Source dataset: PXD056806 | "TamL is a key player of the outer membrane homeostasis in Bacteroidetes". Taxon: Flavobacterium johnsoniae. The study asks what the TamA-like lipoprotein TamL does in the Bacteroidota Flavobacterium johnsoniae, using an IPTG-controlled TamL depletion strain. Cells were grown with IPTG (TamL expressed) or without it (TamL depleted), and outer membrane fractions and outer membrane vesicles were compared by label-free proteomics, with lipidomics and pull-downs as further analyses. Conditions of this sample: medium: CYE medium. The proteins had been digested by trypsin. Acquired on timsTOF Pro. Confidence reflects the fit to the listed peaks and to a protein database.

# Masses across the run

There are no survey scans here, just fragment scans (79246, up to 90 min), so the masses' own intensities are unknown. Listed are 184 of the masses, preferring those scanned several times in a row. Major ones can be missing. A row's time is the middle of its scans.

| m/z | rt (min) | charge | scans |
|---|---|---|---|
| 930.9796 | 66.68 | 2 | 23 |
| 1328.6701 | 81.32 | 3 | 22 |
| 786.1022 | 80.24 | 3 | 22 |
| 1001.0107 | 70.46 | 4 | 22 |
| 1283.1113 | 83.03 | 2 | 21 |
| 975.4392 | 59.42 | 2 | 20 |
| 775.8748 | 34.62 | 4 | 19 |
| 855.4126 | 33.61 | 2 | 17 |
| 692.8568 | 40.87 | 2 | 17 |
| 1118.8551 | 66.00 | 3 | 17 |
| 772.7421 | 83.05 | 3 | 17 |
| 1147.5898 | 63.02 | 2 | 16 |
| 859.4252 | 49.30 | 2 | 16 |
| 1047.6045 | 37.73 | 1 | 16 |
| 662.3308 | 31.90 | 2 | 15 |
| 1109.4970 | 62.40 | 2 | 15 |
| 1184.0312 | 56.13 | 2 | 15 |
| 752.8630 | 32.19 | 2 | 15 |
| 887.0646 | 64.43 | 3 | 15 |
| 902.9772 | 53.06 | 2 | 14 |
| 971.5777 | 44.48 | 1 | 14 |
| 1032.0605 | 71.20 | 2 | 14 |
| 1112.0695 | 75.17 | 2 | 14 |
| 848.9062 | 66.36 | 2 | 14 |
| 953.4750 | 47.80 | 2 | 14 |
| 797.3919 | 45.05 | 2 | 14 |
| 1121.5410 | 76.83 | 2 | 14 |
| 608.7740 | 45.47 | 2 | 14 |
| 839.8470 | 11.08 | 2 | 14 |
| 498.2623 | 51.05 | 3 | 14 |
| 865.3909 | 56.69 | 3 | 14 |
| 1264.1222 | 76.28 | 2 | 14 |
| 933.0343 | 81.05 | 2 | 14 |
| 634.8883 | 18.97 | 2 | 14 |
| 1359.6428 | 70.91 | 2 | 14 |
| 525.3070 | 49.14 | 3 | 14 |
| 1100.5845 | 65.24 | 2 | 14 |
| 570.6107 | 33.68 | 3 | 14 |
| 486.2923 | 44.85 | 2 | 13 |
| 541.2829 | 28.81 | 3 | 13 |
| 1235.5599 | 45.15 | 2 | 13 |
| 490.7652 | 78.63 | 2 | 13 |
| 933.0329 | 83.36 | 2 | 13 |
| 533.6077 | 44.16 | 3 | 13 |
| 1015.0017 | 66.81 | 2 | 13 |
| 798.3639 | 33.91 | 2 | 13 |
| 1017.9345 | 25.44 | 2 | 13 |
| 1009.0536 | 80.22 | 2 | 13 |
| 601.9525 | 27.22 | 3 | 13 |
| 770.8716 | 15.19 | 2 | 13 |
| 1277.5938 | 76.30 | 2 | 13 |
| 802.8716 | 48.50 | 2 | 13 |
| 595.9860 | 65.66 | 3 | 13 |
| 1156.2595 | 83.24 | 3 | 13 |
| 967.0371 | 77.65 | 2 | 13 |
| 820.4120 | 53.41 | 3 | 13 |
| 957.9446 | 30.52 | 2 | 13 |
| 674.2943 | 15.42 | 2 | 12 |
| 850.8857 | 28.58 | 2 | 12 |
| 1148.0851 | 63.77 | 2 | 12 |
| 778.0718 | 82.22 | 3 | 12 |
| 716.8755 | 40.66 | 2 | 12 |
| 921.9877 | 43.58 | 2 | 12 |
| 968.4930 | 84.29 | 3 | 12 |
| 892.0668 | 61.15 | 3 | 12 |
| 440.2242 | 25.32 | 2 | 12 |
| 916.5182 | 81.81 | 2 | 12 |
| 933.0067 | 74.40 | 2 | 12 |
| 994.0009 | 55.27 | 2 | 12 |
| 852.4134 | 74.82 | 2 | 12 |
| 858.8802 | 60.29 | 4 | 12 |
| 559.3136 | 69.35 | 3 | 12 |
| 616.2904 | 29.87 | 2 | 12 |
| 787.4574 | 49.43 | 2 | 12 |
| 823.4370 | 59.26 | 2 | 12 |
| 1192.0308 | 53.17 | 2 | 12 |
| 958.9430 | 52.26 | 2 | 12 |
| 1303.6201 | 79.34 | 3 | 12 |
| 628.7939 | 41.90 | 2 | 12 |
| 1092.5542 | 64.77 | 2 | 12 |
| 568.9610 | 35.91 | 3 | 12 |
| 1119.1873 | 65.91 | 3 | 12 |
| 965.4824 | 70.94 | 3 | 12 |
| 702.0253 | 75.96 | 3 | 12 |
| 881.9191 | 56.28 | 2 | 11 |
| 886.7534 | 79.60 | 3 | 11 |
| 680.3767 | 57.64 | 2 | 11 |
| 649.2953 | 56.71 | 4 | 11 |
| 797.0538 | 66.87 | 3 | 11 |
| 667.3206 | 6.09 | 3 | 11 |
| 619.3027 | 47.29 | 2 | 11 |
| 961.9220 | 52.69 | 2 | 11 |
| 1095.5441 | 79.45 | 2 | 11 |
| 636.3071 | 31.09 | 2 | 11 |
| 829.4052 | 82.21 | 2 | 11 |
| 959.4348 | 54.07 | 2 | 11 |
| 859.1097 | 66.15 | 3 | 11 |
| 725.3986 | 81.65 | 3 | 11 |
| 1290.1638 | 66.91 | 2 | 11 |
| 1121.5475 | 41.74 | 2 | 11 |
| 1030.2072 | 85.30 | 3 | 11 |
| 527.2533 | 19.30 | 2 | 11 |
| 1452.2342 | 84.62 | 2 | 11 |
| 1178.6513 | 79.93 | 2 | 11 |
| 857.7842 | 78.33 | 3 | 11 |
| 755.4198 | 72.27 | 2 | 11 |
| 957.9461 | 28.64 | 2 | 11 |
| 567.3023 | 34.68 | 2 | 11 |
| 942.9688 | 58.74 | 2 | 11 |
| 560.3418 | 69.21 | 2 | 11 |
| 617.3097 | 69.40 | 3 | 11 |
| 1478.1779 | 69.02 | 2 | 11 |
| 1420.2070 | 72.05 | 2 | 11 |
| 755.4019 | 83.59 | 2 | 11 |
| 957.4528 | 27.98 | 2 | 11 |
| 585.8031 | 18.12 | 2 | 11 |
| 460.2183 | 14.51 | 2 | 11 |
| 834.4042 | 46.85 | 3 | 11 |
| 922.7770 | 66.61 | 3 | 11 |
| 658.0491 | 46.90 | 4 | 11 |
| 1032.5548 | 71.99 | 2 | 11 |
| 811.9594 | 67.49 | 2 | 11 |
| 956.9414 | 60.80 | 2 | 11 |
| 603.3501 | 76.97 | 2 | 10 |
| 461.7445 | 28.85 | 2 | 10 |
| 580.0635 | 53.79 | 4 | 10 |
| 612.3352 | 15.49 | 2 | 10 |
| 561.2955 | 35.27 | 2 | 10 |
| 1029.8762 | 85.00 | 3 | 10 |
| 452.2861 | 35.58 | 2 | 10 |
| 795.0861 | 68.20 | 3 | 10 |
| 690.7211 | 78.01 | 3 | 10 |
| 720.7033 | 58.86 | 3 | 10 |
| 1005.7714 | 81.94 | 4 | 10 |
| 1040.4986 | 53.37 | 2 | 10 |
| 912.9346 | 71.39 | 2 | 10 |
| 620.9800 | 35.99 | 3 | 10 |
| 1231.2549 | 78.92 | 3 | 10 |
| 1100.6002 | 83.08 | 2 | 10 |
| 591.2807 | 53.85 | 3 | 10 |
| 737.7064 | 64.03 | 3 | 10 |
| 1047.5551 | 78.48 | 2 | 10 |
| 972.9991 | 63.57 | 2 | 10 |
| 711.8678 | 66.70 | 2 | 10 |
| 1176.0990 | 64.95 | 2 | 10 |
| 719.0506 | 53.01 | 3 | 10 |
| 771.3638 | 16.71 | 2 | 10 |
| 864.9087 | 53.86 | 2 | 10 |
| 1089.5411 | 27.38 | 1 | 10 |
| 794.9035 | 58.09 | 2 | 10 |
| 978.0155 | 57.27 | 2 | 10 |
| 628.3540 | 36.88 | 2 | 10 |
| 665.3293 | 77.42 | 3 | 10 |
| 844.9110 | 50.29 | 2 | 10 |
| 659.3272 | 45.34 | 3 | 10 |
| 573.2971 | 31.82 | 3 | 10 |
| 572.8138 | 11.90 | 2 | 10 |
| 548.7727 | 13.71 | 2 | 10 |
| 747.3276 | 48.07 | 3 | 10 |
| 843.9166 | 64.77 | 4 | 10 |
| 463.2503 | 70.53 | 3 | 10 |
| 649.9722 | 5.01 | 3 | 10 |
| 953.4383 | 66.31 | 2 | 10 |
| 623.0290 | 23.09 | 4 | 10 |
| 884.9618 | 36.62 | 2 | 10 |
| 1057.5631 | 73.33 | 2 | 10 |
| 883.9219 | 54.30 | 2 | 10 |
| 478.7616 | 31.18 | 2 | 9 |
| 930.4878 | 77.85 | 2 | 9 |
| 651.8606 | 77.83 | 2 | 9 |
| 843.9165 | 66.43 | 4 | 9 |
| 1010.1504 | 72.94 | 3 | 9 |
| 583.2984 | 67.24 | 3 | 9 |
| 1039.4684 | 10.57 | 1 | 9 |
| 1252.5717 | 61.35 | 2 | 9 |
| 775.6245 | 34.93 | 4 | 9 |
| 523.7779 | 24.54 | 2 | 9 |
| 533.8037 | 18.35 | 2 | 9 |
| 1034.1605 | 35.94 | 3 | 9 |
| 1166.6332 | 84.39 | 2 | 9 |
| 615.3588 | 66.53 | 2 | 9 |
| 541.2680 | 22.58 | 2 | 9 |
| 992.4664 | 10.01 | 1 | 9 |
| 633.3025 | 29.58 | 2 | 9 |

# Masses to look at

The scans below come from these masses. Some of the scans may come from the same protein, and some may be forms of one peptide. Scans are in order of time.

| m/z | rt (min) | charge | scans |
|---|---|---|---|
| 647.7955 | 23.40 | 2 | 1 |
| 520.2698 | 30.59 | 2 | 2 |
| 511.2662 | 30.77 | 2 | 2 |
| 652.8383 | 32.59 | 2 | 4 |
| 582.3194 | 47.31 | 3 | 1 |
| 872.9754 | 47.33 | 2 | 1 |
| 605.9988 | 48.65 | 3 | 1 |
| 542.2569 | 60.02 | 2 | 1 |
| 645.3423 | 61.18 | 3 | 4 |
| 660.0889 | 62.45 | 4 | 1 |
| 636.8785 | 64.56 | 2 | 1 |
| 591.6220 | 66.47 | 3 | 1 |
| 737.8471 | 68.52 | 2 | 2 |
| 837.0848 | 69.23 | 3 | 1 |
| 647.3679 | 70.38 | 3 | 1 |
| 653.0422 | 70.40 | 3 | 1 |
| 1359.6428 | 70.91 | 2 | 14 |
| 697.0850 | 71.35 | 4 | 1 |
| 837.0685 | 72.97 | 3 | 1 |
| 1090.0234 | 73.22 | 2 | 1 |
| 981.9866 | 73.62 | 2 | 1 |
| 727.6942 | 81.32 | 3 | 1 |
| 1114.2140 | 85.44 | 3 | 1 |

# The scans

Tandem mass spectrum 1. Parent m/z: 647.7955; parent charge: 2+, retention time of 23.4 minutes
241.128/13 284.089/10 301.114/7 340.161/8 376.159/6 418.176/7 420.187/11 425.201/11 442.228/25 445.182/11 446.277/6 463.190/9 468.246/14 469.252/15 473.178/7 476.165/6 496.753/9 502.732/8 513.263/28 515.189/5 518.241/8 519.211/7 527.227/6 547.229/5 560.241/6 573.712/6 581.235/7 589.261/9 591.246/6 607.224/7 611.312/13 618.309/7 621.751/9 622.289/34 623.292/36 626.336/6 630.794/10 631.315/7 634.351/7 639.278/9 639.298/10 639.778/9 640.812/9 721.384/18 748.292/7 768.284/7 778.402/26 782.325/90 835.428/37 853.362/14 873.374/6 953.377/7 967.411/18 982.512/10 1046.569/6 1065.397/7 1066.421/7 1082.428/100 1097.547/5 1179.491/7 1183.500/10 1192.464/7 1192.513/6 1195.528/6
Best hit: unassigned

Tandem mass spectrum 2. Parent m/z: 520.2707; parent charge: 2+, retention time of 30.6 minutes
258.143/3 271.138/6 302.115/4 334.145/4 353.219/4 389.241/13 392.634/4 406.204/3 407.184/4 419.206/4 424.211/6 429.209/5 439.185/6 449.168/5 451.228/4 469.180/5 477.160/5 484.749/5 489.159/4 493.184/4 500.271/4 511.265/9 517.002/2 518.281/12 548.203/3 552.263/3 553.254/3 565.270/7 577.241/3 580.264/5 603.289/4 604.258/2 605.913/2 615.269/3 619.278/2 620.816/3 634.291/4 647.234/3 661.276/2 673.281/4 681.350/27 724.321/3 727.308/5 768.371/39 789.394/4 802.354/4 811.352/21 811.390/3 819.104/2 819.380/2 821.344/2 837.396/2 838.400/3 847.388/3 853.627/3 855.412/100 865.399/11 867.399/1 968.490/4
Best hit: ALSSYELEK (0.99)
Protein: Outer membrane protein TolC (SAMN05444388_104238, A0A1M5MND3)
Labelled peaks:
- y2-H2O, 258.143
- y3, 389.241
- y7-H2O²⁺, 419.206
- y8²⁺, 484.749
- y4-H2O, 500.271
- parent-H2O²⁺, 511.265
- y4, 518.281
- y5, 681.350
- y6, 768.371
- y7-H2O, 837.396
- y7, 855.412
- y8, 968.490

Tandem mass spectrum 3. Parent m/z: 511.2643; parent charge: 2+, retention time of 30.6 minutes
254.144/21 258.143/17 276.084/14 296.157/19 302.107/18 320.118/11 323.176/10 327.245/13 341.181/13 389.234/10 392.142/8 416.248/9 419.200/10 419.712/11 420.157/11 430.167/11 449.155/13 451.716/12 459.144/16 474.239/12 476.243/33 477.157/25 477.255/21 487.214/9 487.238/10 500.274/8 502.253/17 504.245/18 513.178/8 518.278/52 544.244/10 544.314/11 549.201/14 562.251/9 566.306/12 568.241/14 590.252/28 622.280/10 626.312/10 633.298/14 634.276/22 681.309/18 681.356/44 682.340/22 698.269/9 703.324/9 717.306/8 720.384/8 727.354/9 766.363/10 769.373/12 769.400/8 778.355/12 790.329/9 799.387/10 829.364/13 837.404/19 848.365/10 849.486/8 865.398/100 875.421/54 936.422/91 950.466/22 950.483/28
Compared with scan 2, the neutral mass is about 18.01 Da lighter. Shared peaks include scan 2's y3, y4 and y5. Shifted by that mass: scan 2's y7 to 837.404, y8 to 950.483.
Best hit: ALSS[Dehydrated]YELEK (0.50) / ALS[Dehydrated]SYELEK (0.40)
The doubt is over which residue is modified.
Protein: Outer membrane protein TolC (SAMN05444388_104238, A0A1M5MND3)
Labelled peaks (best match):
- y2-H2O, 258.143
- b4-H2O, 323.176
- b4, 341.181
- y3, 389.234
- y7²⁺, 419.200
- y4-H2O, 500.274
- parent-H2O²⁺, 502.253
- b5, 504.245
- y4, 518.278
- b6, 633.298
- y5, 681.356
- y7, 837.404
- b8, 875.421
- y8, 950.483

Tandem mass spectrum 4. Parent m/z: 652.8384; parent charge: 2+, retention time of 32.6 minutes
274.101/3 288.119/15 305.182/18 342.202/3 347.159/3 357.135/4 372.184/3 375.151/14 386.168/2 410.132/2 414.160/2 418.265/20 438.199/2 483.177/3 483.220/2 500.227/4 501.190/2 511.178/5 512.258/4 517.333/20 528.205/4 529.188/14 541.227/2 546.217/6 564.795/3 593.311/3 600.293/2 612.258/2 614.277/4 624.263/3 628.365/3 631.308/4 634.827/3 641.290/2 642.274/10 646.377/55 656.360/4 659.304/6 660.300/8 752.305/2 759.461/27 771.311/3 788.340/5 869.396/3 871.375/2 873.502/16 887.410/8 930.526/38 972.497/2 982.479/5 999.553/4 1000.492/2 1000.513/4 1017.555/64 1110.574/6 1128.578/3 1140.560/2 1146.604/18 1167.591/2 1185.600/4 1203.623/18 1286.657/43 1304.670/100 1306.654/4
Best hit: TGESGNIEVISAK (0.99)
Protein: Outer membrane protein TolC (SAMN05444388_104238, A0A1M5MND3)
Labelled peaks:
- GES internal, 274.101
- b3, 288.119
- y3, 305.182
- IEV internal, 342.202
- SGNI internal, 372.184
- b4, 375.151
- b5-H2O, 414.160
- y4, 418.265
- y5, 517.333
- b6-H2O, 528.205
- b6-NH3, 529.188
- b6, 546.217
- y11-H2O²⁺, 564.795
- y12-H2O²⁺, 593.311
- y6-H2O, 628.365
- a7, 631.308
- b7-H2O, 641.290
- b7-NH3, 642.274
- y6, 646.377
- b7, 659.304
- y7, 759.461
- b8-NH3, 771.311
- b8, 788.340
- b9-H2O, 869.396
- y8, 873.502
- b9, 887.410
- y9, 930.526
- a10, 972.497
- b10-H2O, 982.479
- y10-H2O, 999.553
- b10, 1000.492
- y10, 1017.555
- y11-H2O, 1128.578
- b12-H2O, 1140.560
- y11, 1146.604
- y12-H2O, 1185.600
- y12, 1203.623
- parent, 1304.670

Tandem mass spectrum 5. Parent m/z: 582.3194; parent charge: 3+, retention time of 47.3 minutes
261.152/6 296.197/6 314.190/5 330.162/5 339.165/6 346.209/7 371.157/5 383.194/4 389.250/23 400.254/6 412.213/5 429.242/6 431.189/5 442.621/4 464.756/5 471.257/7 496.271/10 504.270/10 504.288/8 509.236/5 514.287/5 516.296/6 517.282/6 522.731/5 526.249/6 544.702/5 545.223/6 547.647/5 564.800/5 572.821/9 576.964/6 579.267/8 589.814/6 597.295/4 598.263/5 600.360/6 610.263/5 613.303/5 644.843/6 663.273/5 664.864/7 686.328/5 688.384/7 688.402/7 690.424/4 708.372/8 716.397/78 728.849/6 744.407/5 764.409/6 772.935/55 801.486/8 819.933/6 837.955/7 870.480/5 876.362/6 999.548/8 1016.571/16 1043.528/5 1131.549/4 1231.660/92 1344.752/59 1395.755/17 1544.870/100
Best hit: AEISISQSQLALDKNK (0.99)
Protein: Outer membrane protein TolC (SAMN05444388_104238, A0A1M5MND3)
Labelled peaks:
- y2, 261.152
- b4-H2O, 383.194
- y3, 389.250
- SQSQ internal, 431.189
- LDKN internal, 471.257
- b5-H2O, 496.271
- y4, 504.270
- b5, 514.287
- y10²⁺, 572.821
- y6, 688.402
- y13²⁺, 716.397
- y14-NH3²⁺, 764.409
- y14²⁺, 772.935
- y7, 801.486
- y9-NH3, 999.548
- y9, 1016.571
- y11, 1231.660
- y12, 1344.752
- y14, 1544.870

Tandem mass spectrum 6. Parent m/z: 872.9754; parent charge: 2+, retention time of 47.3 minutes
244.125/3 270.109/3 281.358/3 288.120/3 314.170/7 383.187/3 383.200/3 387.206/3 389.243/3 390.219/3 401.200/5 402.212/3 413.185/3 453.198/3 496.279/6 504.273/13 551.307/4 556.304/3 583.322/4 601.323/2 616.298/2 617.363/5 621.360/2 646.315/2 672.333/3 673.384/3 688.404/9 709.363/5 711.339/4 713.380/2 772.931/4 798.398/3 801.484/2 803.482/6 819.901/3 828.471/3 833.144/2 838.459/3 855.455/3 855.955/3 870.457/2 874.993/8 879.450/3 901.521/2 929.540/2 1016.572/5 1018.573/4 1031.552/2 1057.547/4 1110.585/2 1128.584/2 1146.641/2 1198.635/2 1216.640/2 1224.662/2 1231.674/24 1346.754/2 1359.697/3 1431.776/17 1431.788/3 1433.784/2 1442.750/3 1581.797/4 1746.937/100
The same neutral mass as scan 5, in a different charge state and at about the same time. The peaks in common include scan 5's y3, y4, y6, y7, y9, y11 and y14²⁺.
Best hit: AEISISQSQLALDKNK (0.99)
Protein: Outer membrane protein TolC (SAMN05444388_104238, A0A1M5MND3)
Labelled peaks:
- y2-NH3, 244.125
- b3, 314.170
- b4-H2O, 383.187
- y3, 389.243
- b4, 401.200
- b5-H2O, 496.279
- y4, 504.273
- b6, 601.323
- y5, 617.363
- y6, 688.404
- y14²⁺, 772.931
- b8-H2O, 798.398
- y7, 801.484
- y8, 929.540
- y9, 1016.572
- b10, 1057.547
- b11-H2O, 1110.585
- b11, 1128.584
- b12-NH3, 1224.662
- y11, 1231.674
- y13, 1431.776
- b15-NH3, 1581.797

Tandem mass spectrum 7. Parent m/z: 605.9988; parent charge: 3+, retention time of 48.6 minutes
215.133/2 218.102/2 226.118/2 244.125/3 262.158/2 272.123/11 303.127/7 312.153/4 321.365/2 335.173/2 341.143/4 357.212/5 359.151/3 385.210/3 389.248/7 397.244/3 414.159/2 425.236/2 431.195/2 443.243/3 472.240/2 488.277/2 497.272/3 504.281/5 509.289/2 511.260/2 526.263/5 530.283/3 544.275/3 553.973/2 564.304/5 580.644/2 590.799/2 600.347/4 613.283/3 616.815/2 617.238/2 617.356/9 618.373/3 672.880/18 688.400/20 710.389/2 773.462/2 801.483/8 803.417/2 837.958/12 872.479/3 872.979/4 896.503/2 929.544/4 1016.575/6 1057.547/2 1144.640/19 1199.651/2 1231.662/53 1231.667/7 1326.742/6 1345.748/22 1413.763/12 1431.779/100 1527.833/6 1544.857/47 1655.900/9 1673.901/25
Against scan 5, the neutral mass is about 71.04 Da heavier. Shared peaks include scan 5's y3, y4, y6, y7, y9, y11 and y14.
Best hit: AAEISISQSQLALDKNK (0.99)
Protein: Outer membrane protein TolC (SAMN05444388_104238, A0A1M5MND3)
Labelled peaks:
- a3, 244.125
- b3, 272.123
- SQS internal, 303.127
- a4, 357.212
- b4, 385.210
- y3, 389.248
- b5, 472.240
- y4, 504.281
- y10-NH3²⁺, 564.304
- y5-NH3, 600.347
- y5, 617.356
- y12²⁺, 672.880
- y6, 688.400
- y7, 801.483
- y16²⁺, 872.979
- y8, 929.544
- y9, 1016.575
- y10, 1144.640
- y11, 1231.662
- y12-H2O, 1326.742
- y13-H2O, 1413.763
- y13, 1431.779
- y14-NH3, 1527.833
- y14, 1544.857
- y15-H2O, 1655.900
- y15, 1673.901

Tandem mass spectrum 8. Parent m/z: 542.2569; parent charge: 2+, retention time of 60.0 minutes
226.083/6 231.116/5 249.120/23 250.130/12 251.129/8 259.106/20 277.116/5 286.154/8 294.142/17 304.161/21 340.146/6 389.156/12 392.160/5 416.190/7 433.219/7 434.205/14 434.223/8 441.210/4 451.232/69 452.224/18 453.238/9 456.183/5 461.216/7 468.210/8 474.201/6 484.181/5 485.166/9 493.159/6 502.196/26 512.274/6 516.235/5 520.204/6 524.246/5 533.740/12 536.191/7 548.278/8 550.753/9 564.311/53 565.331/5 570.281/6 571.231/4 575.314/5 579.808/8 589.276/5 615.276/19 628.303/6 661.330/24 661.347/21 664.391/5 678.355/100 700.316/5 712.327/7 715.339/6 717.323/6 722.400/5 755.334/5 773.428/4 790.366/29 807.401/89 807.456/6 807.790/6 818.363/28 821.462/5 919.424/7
Best hit: EFENLFER (0.99)
Protein: NADH-quinone oxidoreductase subunit D (nuoD, A5FKI7)
Labelled peaks:
- a2, 249.120
- b2-H2O, 259.106
- b2, 277.116
- y2-H2O, 286.154
- y2, 304.161
- y3-H2O, 433.219
- y3-NH3, 434.205
- y3, 451.232
- b4-H2O, 502.196
- b4, 520.204
- parent-NH3²⁺, 533.740
- y4, 564.311
- b5-H2O, 615.276
- y5-NH3, 661.330
- y5, 678.355
- y6-NH3, 790.366
- y6, 807.401

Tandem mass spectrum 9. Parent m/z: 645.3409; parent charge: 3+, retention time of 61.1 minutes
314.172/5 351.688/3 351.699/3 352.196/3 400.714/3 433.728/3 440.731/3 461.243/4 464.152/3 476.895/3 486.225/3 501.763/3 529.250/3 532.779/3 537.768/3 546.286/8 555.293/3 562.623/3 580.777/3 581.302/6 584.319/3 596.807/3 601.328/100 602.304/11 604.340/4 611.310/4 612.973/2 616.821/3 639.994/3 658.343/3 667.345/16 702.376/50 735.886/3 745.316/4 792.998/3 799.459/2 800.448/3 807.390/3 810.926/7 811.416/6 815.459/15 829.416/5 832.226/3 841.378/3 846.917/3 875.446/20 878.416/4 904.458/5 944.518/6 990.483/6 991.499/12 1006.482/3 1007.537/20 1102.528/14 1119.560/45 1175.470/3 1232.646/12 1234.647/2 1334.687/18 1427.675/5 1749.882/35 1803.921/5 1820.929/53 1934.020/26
Best hit: IAENRPFYQITPLTDR (0.99)
Protein: NADH-quinone oxidoreductase subunit D (nuoD, A5FKI7)
Labelled peaks:
- b3, 314.172
- y6²⁺, 351.688
- b5, 584.319
- y5, 601.328
- b10²⁺, 616.821
- b11-H2O²⁺, 658.343
- b11²⁺, 667.345
- y6, 702.376
- y13²⁺, 810.926
- b7-NH3, 811.416
- y7, 815.459
- y14²⁺, 875.446
- b8, 991.499
- b9-NH3, 1102.528
- b9, 1119.560
- b10, 1232.646
- y14, 1749.882
- y15-NH3, 1803.921
- y15, 1820.929

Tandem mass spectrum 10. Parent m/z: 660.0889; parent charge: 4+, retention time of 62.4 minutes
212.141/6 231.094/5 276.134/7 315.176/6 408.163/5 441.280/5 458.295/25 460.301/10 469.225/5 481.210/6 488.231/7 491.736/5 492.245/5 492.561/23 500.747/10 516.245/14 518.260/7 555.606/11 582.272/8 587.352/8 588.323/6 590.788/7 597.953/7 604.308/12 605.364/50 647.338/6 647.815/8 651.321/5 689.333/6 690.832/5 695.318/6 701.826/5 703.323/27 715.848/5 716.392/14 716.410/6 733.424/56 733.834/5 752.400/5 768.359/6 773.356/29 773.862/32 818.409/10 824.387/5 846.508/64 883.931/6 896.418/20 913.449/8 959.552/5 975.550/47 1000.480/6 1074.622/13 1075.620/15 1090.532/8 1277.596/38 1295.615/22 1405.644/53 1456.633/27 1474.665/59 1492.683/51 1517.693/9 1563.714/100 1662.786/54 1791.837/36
Best hit: KQFAEATHSYNQSAVELQFPTIK (0.99)
Protein: Outer membrane protein TolC (SAMN05444388_104238, A0A1M5MND3)
Labelled peaks:
- QF internal, 276.134
- y4, 458.295
- b12³⁺, 469.225
- b9-H2O²⁺, 491.736
- b9²⁺, 500.747
- ELQF internal, 518.260
- b10²⁺, 582.272
- y5-H2O, 587.352
- b16³⁺, 597.953
- b5, 604.308
- y5, 605.364
- b12²⁺, 703.323
- y6-NH3, 716.392
- y6, 733.424
- b14-H2O²⁺, 773.356
- b14-NH3²⁺, 773.862
- y7, 846.508
- b16²⁺, 896.418
- b8, 913.449
- y8, 975.550
- b9, 1000.480
- y9, 1074.622
- y9 13C, 1075.620
- b19²⁺, 1090.532
- b11, 1277.596
- b12, 1405.644
- b13-H2O, 1474.665
- b13, 1492.683
- b14, 1563.714
- b15, 1662.786
- b16, 1791.837

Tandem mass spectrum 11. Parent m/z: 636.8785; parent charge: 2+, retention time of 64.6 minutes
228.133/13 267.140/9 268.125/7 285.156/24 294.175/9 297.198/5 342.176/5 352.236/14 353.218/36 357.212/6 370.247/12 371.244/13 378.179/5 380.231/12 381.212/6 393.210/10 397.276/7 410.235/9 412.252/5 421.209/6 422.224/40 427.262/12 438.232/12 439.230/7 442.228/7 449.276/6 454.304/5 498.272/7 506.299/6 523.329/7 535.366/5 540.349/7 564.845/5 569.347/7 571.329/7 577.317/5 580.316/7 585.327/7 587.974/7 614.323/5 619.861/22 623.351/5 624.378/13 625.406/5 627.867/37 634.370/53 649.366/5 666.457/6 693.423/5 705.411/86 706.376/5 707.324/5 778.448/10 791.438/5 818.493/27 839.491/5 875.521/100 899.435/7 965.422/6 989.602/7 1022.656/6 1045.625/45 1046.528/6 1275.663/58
Best hit: LNGLGIAIVSTSK (0.99)
Protein: Small ribosomal subunit protein uS8 (rpsH, A5FN07)
Labelled peaks:
- b2, 228.133
- b3-H2O, 267.140
- b3-NH3, 268.125
- b3, 285.156
- NGLG internal, 342.176
- b4-H2O, 380.231
- b4-NH3, 381.212
- y4, 422.224
- b5-NH3, 438.232
- y12-H2O²⁺, 571.329
- parent-H2O²⁺, 627.867
- y6, 634.370
- y7, 705.411
- y8, 818.493
- y9, 875.521
- y11, 1045.625

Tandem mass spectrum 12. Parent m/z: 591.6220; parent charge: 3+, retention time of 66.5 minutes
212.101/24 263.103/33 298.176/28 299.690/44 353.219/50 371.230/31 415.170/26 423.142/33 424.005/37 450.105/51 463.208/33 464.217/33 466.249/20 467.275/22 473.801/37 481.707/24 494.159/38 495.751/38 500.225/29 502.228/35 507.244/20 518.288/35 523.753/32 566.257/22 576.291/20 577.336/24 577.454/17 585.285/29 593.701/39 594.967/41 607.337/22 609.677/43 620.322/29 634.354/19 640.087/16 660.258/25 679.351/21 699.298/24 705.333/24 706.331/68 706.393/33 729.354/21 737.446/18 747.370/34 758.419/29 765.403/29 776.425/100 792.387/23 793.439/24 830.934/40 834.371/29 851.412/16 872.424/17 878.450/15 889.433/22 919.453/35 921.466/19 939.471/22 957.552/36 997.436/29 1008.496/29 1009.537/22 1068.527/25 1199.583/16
Best hit: EKIYEIYEEIC[Carbamidomethyl]GAR (0.90)
Protein: NADH-quinone oxidoreductase subunit D (nuoD, A5FKI7)
Labelled peaks:
- b3-H2O, 353.219
- b3, 371.230
- y4, 463.208
- y5, 576.291
- y6, 705.333
- b6-H2O, 758.419
- b6, 776.425
- y7, 834.371
- b7-H2O, 921.466
- b7, 939.471
- y8, 997.436
- b8, 1068.527

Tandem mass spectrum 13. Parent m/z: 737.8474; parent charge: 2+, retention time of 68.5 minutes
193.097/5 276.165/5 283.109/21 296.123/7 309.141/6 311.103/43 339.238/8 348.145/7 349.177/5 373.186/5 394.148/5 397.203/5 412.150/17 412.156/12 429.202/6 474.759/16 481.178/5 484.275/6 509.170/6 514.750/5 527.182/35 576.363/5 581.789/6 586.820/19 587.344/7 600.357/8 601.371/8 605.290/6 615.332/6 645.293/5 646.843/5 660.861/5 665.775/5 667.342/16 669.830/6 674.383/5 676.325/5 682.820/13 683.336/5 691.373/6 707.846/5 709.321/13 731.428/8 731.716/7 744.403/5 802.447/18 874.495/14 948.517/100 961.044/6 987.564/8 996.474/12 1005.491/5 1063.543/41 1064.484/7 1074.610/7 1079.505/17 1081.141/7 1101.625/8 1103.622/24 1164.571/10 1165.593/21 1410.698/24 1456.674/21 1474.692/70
Best hit: M[Oxidation]YTDPIADYLTR (0.90)
Protein: Small ribosomal subunit protein uS8 (rpsH, A5FN07)
Labelled peaks:
- y2, 276.165
- a2, 283.109
- b2, 311.103
- b3-H2O, 394.148
- b3, 412.156
- y8²⁺, 474.759
- b4-H2O, 509.170
- b4, 527.182
- y5, 667.342
- y8, 948.517
- y9, 1063.543
- y10, 1164.571
- parent, 1474.692

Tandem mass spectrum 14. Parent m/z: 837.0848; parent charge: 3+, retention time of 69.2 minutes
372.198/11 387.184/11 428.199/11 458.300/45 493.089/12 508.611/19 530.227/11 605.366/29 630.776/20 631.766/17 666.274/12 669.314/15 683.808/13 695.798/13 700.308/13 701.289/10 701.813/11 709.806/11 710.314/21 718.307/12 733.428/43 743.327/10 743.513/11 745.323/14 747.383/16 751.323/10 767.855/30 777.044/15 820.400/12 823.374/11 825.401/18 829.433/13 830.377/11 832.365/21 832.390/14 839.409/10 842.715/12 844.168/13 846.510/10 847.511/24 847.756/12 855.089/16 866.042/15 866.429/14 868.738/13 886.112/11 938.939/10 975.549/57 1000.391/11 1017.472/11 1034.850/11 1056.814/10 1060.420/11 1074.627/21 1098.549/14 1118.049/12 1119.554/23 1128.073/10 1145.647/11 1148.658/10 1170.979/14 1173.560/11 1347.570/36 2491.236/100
Against scan 10, the neutral mass is about 128.09 Da lighter. Shared peaks include that scan's y4, y5, y6, y7, y8 and y9. Shifted by that mass, divided by the ion's charge: scan 10's b16²⁺ to 832.365 (b15²⁺ here).
Best hit: QFAEATHSYNQSAVELQFPTIK (0.90)
Protein: Outer membrane protein TolC (SAMN05444388_104238, A0A1M5MND3)
Labelled peaks:
- y4, 458.300
- b5-NH3, 530.227
- y5, 605.366
- b11-NH3²⁺, 630.776
- b13-NH3²⁺, 709.806
- b13²⁺, 718.307
- y6, 733.428
- b14²⁺, 767.855
- b15-H2O²⁺, 823.374
- b15²⁺, 832.365
- y7, 846.510
- y8, 975.549
- b18-H2O²⁺, 1017.472
- y9, 1074.627
- y10, 1145.647
- b21-NH3²⁺, 1173.560
- b12-NH3, 1347.570

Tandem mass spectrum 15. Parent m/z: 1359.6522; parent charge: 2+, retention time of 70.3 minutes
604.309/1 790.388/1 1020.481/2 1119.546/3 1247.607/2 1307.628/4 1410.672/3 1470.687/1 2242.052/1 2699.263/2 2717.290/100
Best hit: unidentified
Part of the spectrum fits: LYAQQWTEVQYPQETQYDLTGR, 2+, precursor 1359.14. Ions: b5 604.309, b6 790.388, b8 1020.481, b9 1119.546, b10 1247.607, y11 1307.628, b11 1410.672, y12 1470.687, y18 2242.052

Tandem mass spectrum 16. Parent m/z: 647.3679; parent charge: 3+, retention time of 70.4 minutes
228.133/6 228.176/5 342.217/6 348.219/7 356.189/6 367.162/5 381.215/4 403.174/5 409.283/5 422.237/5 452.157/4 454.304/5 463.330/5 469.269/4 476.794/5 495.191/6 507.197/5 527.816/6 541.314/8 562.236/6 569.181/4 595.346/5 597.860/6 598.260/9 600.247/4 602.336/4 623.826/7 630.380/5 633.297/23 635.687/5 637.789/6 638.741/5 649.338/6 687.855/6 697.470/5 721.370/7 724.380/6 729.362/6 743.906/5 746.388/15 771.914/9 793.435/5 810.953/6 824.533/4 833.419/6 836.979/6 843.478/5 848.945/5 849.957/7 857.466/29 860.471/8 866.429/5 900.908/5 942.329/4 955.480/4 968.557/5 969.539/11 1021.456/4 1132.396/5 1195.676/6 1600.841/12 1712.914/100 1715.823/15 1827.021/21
Best hit: IILNLQKEELLN[Ammonia-loss]NFQK (0.35) / IILNLQKEELLNN[Ammonia-loss]FQK (0.35)
The doubt is over which residue is modified.
Protein: Outer membrane protein TolC (SAMN05444388_104238, A0A1M5MND3), if the peptide is right
Labelled peaks (best match):
- y3, 422.237
- b4, 454.304
- b8²⁺, 476.794
- b9²⁺, 541.314
- b10²⁺, 597.860
- y5, 633.297
- y6-NH3, 729.362
- y12²⁺, 743.906
- y6, 746.388
- y14-NH3²⁺, 848.945
- y14²⁺, 857.466
- y13, 1600.841
- y15, 1827.021

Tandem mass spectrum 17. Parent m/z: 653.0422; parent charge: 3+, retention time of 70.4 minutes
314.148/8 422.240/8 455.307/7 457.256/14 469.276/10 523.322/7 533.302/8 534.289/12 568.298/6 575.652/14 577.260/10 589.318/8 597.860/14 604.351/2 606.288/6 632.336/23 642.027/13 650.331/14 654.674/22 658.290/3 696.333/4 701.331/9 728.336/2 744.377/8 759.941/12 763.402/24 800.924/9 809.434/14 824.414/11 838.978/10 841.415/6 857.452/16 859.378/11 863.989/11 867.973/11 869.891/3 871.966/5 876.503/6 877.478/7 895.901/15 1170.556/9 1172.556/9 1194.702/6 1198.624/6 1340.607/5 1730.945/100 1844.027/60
Best hit: IILNLQKEELLNNFQK (0.90)
Protein: Outer membrane protein TolC (SAMN05444388_104238, A0A1M5MND3)
Labelled peaks:
- y3, 422.240
- LNLQ internal, 469.276
- b10²⁺, 597.860
- y5, 650.331
- b13-NH3²⁺, 759.941
- y6, 763.402
- y13-NH3²⁺, 800.924
- y13²⁺, 809.434
- y14-NH3²⁺, 857.452
- y7, 876.503
- b10, 1194.702
- y14, 1730.945
- y15, 1844.027

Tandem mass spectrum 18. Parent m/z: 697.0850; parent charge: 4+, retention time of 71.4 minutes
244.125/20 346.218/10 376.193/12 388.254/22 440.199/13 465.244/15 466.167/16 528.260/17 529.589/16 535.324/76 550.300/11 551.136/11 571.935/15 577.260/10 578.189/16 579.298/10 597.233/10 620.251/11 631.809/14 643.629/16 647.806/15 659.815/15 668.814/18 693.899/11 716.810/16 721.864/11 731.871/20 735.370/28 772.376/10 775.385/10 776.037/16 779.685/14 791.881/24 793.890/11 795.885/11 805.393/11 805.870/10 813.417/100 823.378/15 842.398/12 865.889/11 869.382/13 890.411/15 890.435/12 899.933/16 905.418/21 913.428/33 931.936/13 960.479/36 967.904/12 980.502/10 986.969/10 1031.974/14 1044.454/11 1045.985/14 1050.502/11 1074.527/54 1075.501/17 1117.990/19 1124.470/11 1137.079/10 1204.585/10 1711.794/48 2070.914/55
Best hit: VVFDKGEDKVYGMNENFDYFQIK (0.90)
Protein: Hypothetical lipoprotein (Fjoh_4978, A5F9Z8)
Labelled peaks:
- b3, 346.218
- y3, 388.254
- b14³⁺, 528.260
- y4, 535.324
- b10-H2O²⁺, 550.300
- b7, 775.385
- b14²⁺, 791.881
- y6, 813.417
- b8, 890.435
- b16²⁺, 913.428
- y7, 960.479
- b17²⁺, 986.969
- b18²⁺, 1044.454
- y8, 1074.527
- b15, 1711.794
- b18-NH3, 2070.914

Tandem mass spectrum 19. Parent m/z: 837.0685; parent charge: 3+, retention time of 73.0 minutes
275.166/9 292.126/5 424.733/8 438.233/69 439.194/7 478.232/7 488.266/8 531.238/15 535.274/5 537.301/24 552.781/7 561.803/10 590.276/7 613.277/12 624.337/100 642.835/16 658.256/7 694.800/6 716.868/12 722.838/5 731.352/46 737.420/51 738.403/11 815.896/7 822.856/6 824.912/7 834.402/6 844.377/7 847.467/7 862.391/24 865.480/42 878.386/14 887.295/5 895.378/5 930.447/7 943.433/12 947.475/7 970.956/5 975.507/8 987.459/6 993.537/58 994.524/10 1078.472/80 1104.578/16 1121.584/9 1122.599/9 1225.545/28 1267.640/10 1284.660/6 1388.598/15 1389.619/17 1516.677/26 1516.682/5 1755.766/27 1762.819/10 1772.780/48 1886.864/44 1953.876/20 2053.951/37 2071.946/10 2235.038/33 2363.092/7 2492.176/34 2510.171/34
Best hit: DSKAESLMTDFYQQQISVYQK (0.99)
Protein: Outer membrane protein TolC (SAMN05444388_104238, A0A1M5MND3)
Labelled peaks:
- y2, 275.166
- y7-NH3²⁺, 424.733
- y3, 438.233
- FYQ internal, 439.194
- SVYQ internal, 478.232
- y8-H2O²⁺, 488.266
- b5, 531.238
- y4, 537.301
- y9-NH3²⁺, 552.781
- b11²⁺, 613.277
- y5, 624.337
- y10²⁺, 642.835
- b12²⁺, 694.800
- b7, 731.352
- y6, 737.420
- y13-NH3²⁺, 815.896
- b14²⁺, 822.856
- a8, 834.402
- b8-H2O, 844.377
- y7-H2O, 847.467
- b8, 862.391
- y7, 865.480
- b15-NH3²⁺, 878.386
- b16²⁺, 943.433
- y8-H2O, 975.507
- y8, 993.537
- b10, 1078.472
- y9-NH3, 1104.578
- y9, 1121.584
- b11, 1225.545
- y10-NH3, 1267.640
- y10, 1284.660
- b12, 1388.598
- b13, 1516.677
- b15-NH3, 1755.766
- b15, 1772.780
- b18-H2O, 2053.951
- b18, 2071.946
- b19, 2235.038
- b20, 2363.092

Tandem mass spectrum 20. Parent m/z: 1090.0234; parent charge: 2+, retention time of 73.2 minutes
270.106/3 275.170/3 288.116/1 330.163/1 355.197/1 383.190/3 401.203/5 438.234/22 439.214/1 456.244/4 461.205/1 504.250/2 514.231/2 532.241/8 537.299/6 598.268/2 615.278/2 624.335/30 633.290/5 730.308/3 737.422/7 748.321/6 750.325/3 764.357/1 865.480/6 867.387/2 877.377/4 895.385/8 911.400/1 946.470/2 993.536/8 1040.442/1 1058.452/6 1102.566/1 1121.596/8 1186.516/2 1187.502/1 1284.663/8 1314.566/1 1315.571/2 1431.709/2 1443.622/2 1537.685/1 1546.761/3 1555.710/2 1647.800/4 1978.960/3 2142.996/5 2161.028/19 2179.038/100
Compared with scan 19, this peptide measures about 330.15 Da lighter. Shared peaks include that scan's y3, y4, y5, y6, y7, y8, y9 and y10. Shifted by that mass: that scan's b7 to 401.203 (b4 here), b8 to 532.241 (b5 here), b10 to 748.321 (b7 here), b11 to 895.385 (b8 here), b12 to 1058.452 (b9 here).
Best hit: AESLMTDFYQQQISVYQK (0.99)
Protein: Outer membrane protein TolC (SAMN05444388_104238, A0A1M5MND3)
Labelled peaks:
- b3-H2O, 270.106
- y2, 275.170
- b3, 288.116
- b4-H2O, 383.190
- b4, 401.203
- y3, 438.234
- ESLM internal, 461.205
- a5, 504.250
- b5-H2O, 514.231
- b5, 532.241
- y4, 537.299
- b6-H2O, 615.278
- y5, 624.335
- b6, 633.290
- b7-H2O, 730.308
- y6, 737.422
- b7, 748.321
- y7, 865.480
- a8, 867.387
- b8-H2O, 877.377
- b8, 895.385
- y15²⁺, 946.470
- y8, 993.536
- b9-H2O, 1040.442
- b9, 1058.452
- y9, 1121.596
- b10, 1186.516
- y10, 1284.663
- b11, 1314.566
- y11, 1431.709
- b13-H2O, 1537.685
- y12, 1546.761
- b13, 1555.710
- y13, 1647.800
- y16, 1978.960
- parent, 2179.038

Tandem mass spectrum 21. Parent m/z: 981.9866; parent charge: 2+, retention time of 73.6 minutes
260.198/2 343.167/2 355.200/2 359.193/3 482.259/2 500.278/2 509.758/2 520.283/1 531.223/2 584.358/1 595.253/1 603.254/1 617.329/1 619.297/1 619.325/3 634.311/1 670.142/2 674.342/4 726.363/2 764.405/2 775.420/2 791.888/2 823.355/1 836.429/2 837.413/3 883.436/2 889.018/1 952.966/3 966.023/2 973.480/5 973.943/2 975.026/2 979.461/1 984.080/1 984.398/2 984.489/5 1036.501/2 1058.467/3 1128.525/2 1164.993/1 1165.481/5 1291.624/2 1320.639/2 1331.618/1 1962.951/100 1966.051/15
Best hit: RPC[Carbamidomethyl]FIYYQAFPEMIK (0.90)
Protein: NADH-quinone oxidoreductase subunit D (nuoD, A5FKI7)
Labelled peaks:
- y2, 260.198
- y8²⁺, 482.259
- y4, 520.283
- y5, 617.329
- b5, 674.342
- y6, 764.405
- b6, 837.413
- parent-NH3²⁺, 973.480
- b8, 1128.525

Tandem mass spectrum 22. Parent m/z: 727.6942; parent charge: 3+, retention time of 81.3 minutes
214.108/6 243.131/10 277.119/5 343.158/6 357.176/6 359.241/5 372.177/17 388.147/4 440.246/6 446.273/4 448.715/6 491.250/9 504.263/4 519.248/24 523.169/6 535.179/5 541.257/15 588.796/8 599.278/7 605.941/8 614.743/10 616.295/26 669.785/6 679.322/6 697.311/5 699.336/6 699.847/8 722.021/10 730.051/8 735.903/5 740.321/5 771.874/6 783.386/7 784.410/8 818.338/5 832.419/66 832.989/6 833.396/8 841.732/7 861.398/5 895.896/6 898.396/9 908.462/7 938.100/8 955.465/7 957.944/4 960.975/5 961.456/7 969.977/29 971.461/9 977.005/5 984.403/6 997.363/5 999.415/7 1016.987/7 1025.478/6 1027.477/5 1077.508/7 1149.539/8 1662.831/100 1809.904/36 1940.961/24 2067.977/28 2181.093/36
Best hit: LEEFPPAWKEFENLFER (0.70)
Protein: NADH-quinone oxidoreductase subunit D (nuoD, A5FKI7), if the peptide is right
Labelled peaks:
- b2, 243.131
- EF internal, 277.119
- ENL internal, 357.176
- b3, 372.177
- a4, 491.250
- b4, 519.248
- b5, 616.295
- b11-NH3²⁺, 679.322
- y10²⁺, 699.336
- parent-NH3³⁺, 722.021
- y12²⁺, 783.386
- y15-H2O²⁺, 960.975
- y15-NH3²⁺, 961.456
- y15²⁺, 969.977
- y16-H2O²⁺, 1025.478
- y13, 1662.831
- y14, 1809.904
- y16, 2067.977

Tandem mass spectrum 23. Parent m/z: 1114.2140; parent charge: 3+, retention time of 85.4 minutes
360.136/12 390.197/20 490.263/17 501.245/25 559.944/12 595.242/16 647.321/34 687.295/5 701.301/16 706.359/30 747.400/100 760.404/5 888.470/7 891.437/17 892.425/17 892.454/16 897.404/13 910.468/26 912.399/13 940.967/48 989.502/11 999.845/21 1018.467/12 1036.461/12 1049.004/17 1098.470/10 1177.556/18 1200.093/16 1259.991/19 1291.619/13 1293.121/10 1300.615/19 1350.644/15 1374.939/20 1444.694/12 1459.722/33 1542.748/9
Best hit: [Gln->pyro-Glu]-QLQFFIQTDENIVPDETTSLQYPFIENK (0.90)
Protein: Outer membrane protein TolC (SAMN05444388_104238, A0A1M5MND3)
Labelled peaks:
- y3, 390.197
- b5, 647.321
- y6, 747.400
- b6, 760.404
- b7, 888.470
- y15²⁺, 891.437
- y7-H2O, 892.454
- y7, 910.468
- y16²⁺, 940.967
- b8, 989.502
- b13-NH3, 1542.748

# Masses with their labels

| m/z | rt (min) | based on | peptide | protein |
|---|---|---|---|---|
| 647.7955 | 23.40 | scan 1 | unknown | - |
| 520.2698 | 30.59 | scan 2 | ALSSYELEK | Outer membrane protein TolC (A0A1M5MND3) |
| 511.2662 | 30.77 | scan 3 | ALSS[Dehydrated]YELEK (site uncertain) | Outer membrane protein TolC (A0A1M5MND3) |
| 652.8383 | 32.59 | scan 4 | TGESGNIEVISAK | Outer membrane protein TolC (A0A1M5MND3) |
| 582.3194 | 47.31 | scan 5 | AEISISQSQLALDKNK | Outer membrane protein TolC (A0A1M5MND3) |
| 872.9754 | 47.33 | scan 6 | AEISISQSQLALDKNK | Outer membrane protein TolC (A0A1M5MND3) |
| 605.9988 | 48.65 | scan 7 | AAEISISQSQLALDKNK | Outer membrane protein TolC (A0A1M5MND3) |
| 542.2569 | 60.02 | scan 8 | EFENLFER | nuoD |
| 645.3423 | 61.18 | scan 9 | IAENRPFYQITPLTDR | nuoD |
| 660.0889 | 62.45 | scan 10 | KQFAEATHSYNQSAVELQFPTIK | Outer membrane protein TolC (A0A1M5MND3) |
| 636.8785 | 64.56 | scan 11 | LNGLGIAIVSTSK | rpsH |
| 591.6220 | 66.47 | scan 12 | EKIYEIYEEIC[Carbamidomethyl]GAR | nuoD |
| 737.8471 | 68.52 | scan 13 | M[Oxidation]YTDPIADYLTR | rpsH |
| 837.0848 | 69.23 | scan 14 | QFAEATHSYNQSAVELQFPTIK | Outer membrane protein TolC (A0A1M5MND3) |
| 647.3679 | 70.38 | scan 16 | IILNLQKEELLN[Ammonia-loss]NFQK (only a guess) | Outer membrane protein TolC (A0A1M5MND3), if the peptide is right |
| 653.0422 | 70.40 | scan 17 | IILNLQKEELLNNFQK | Outer membrane protein TolC (A0A1M5MND3) |
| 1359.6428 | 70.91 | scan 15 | unknown | - |
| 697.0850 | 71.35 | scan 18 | VVFDKGEDKVYGMNENFDYFQIK | Hypothetical lipoprotein (A5F9Z8) |
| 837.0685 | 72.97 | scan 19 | DSKAESLMTDFYQQQISVYQK | Outer membrane protein TolC (A0A1M5MND3) |
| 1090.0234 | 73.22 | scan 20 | AESLMTDFYQQQISVYQK | Outer membrane protein TolC (A0A1M5MND3) |
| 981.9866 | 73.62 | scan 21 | RPC[Carbamidomethyl]FIYYQAFPEMIK | nuoD |
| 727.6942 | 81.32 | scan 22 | LEEFPPAWKEFENLFER (uncertain) | nuoD, if the peptide is right |
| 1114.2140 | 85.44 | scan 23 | [Gln->pyro-Glu]-QLQFFIQTDENIVPDETTSLQYPFIENK | Outer membrane protein TolC (A0A1M5MND3) |

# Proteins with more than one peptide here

- Scans 2, 3, 4, 5, 6, 7, 10, 14, 17, 19, 20 and 23: 10 peptides of Outer membrane protein TolC (SAMN05444388_104238, A0A1M5MND3). These scans cover residues 127-135, 174-186, 209-257, 307-339 and 388-410 of its 412 residues. Scan 16 may belong here too.
- Scans 8, 9, 12 and 21: 4 peptides of NADH-quinone oxidoreductase subunit D (nuoD, A5FKI7). These scans cover residues 71-86, 156-169, 205-212 and 375-389 of its 412 residues. Scan 22 may belong here too.
- Scans 11 and 13: 2 peptides of Small ribosomal subunit protein uS8 (rpsH, A5FN07). These scans cover residues 1-12 and 98-110 of its 132 residues.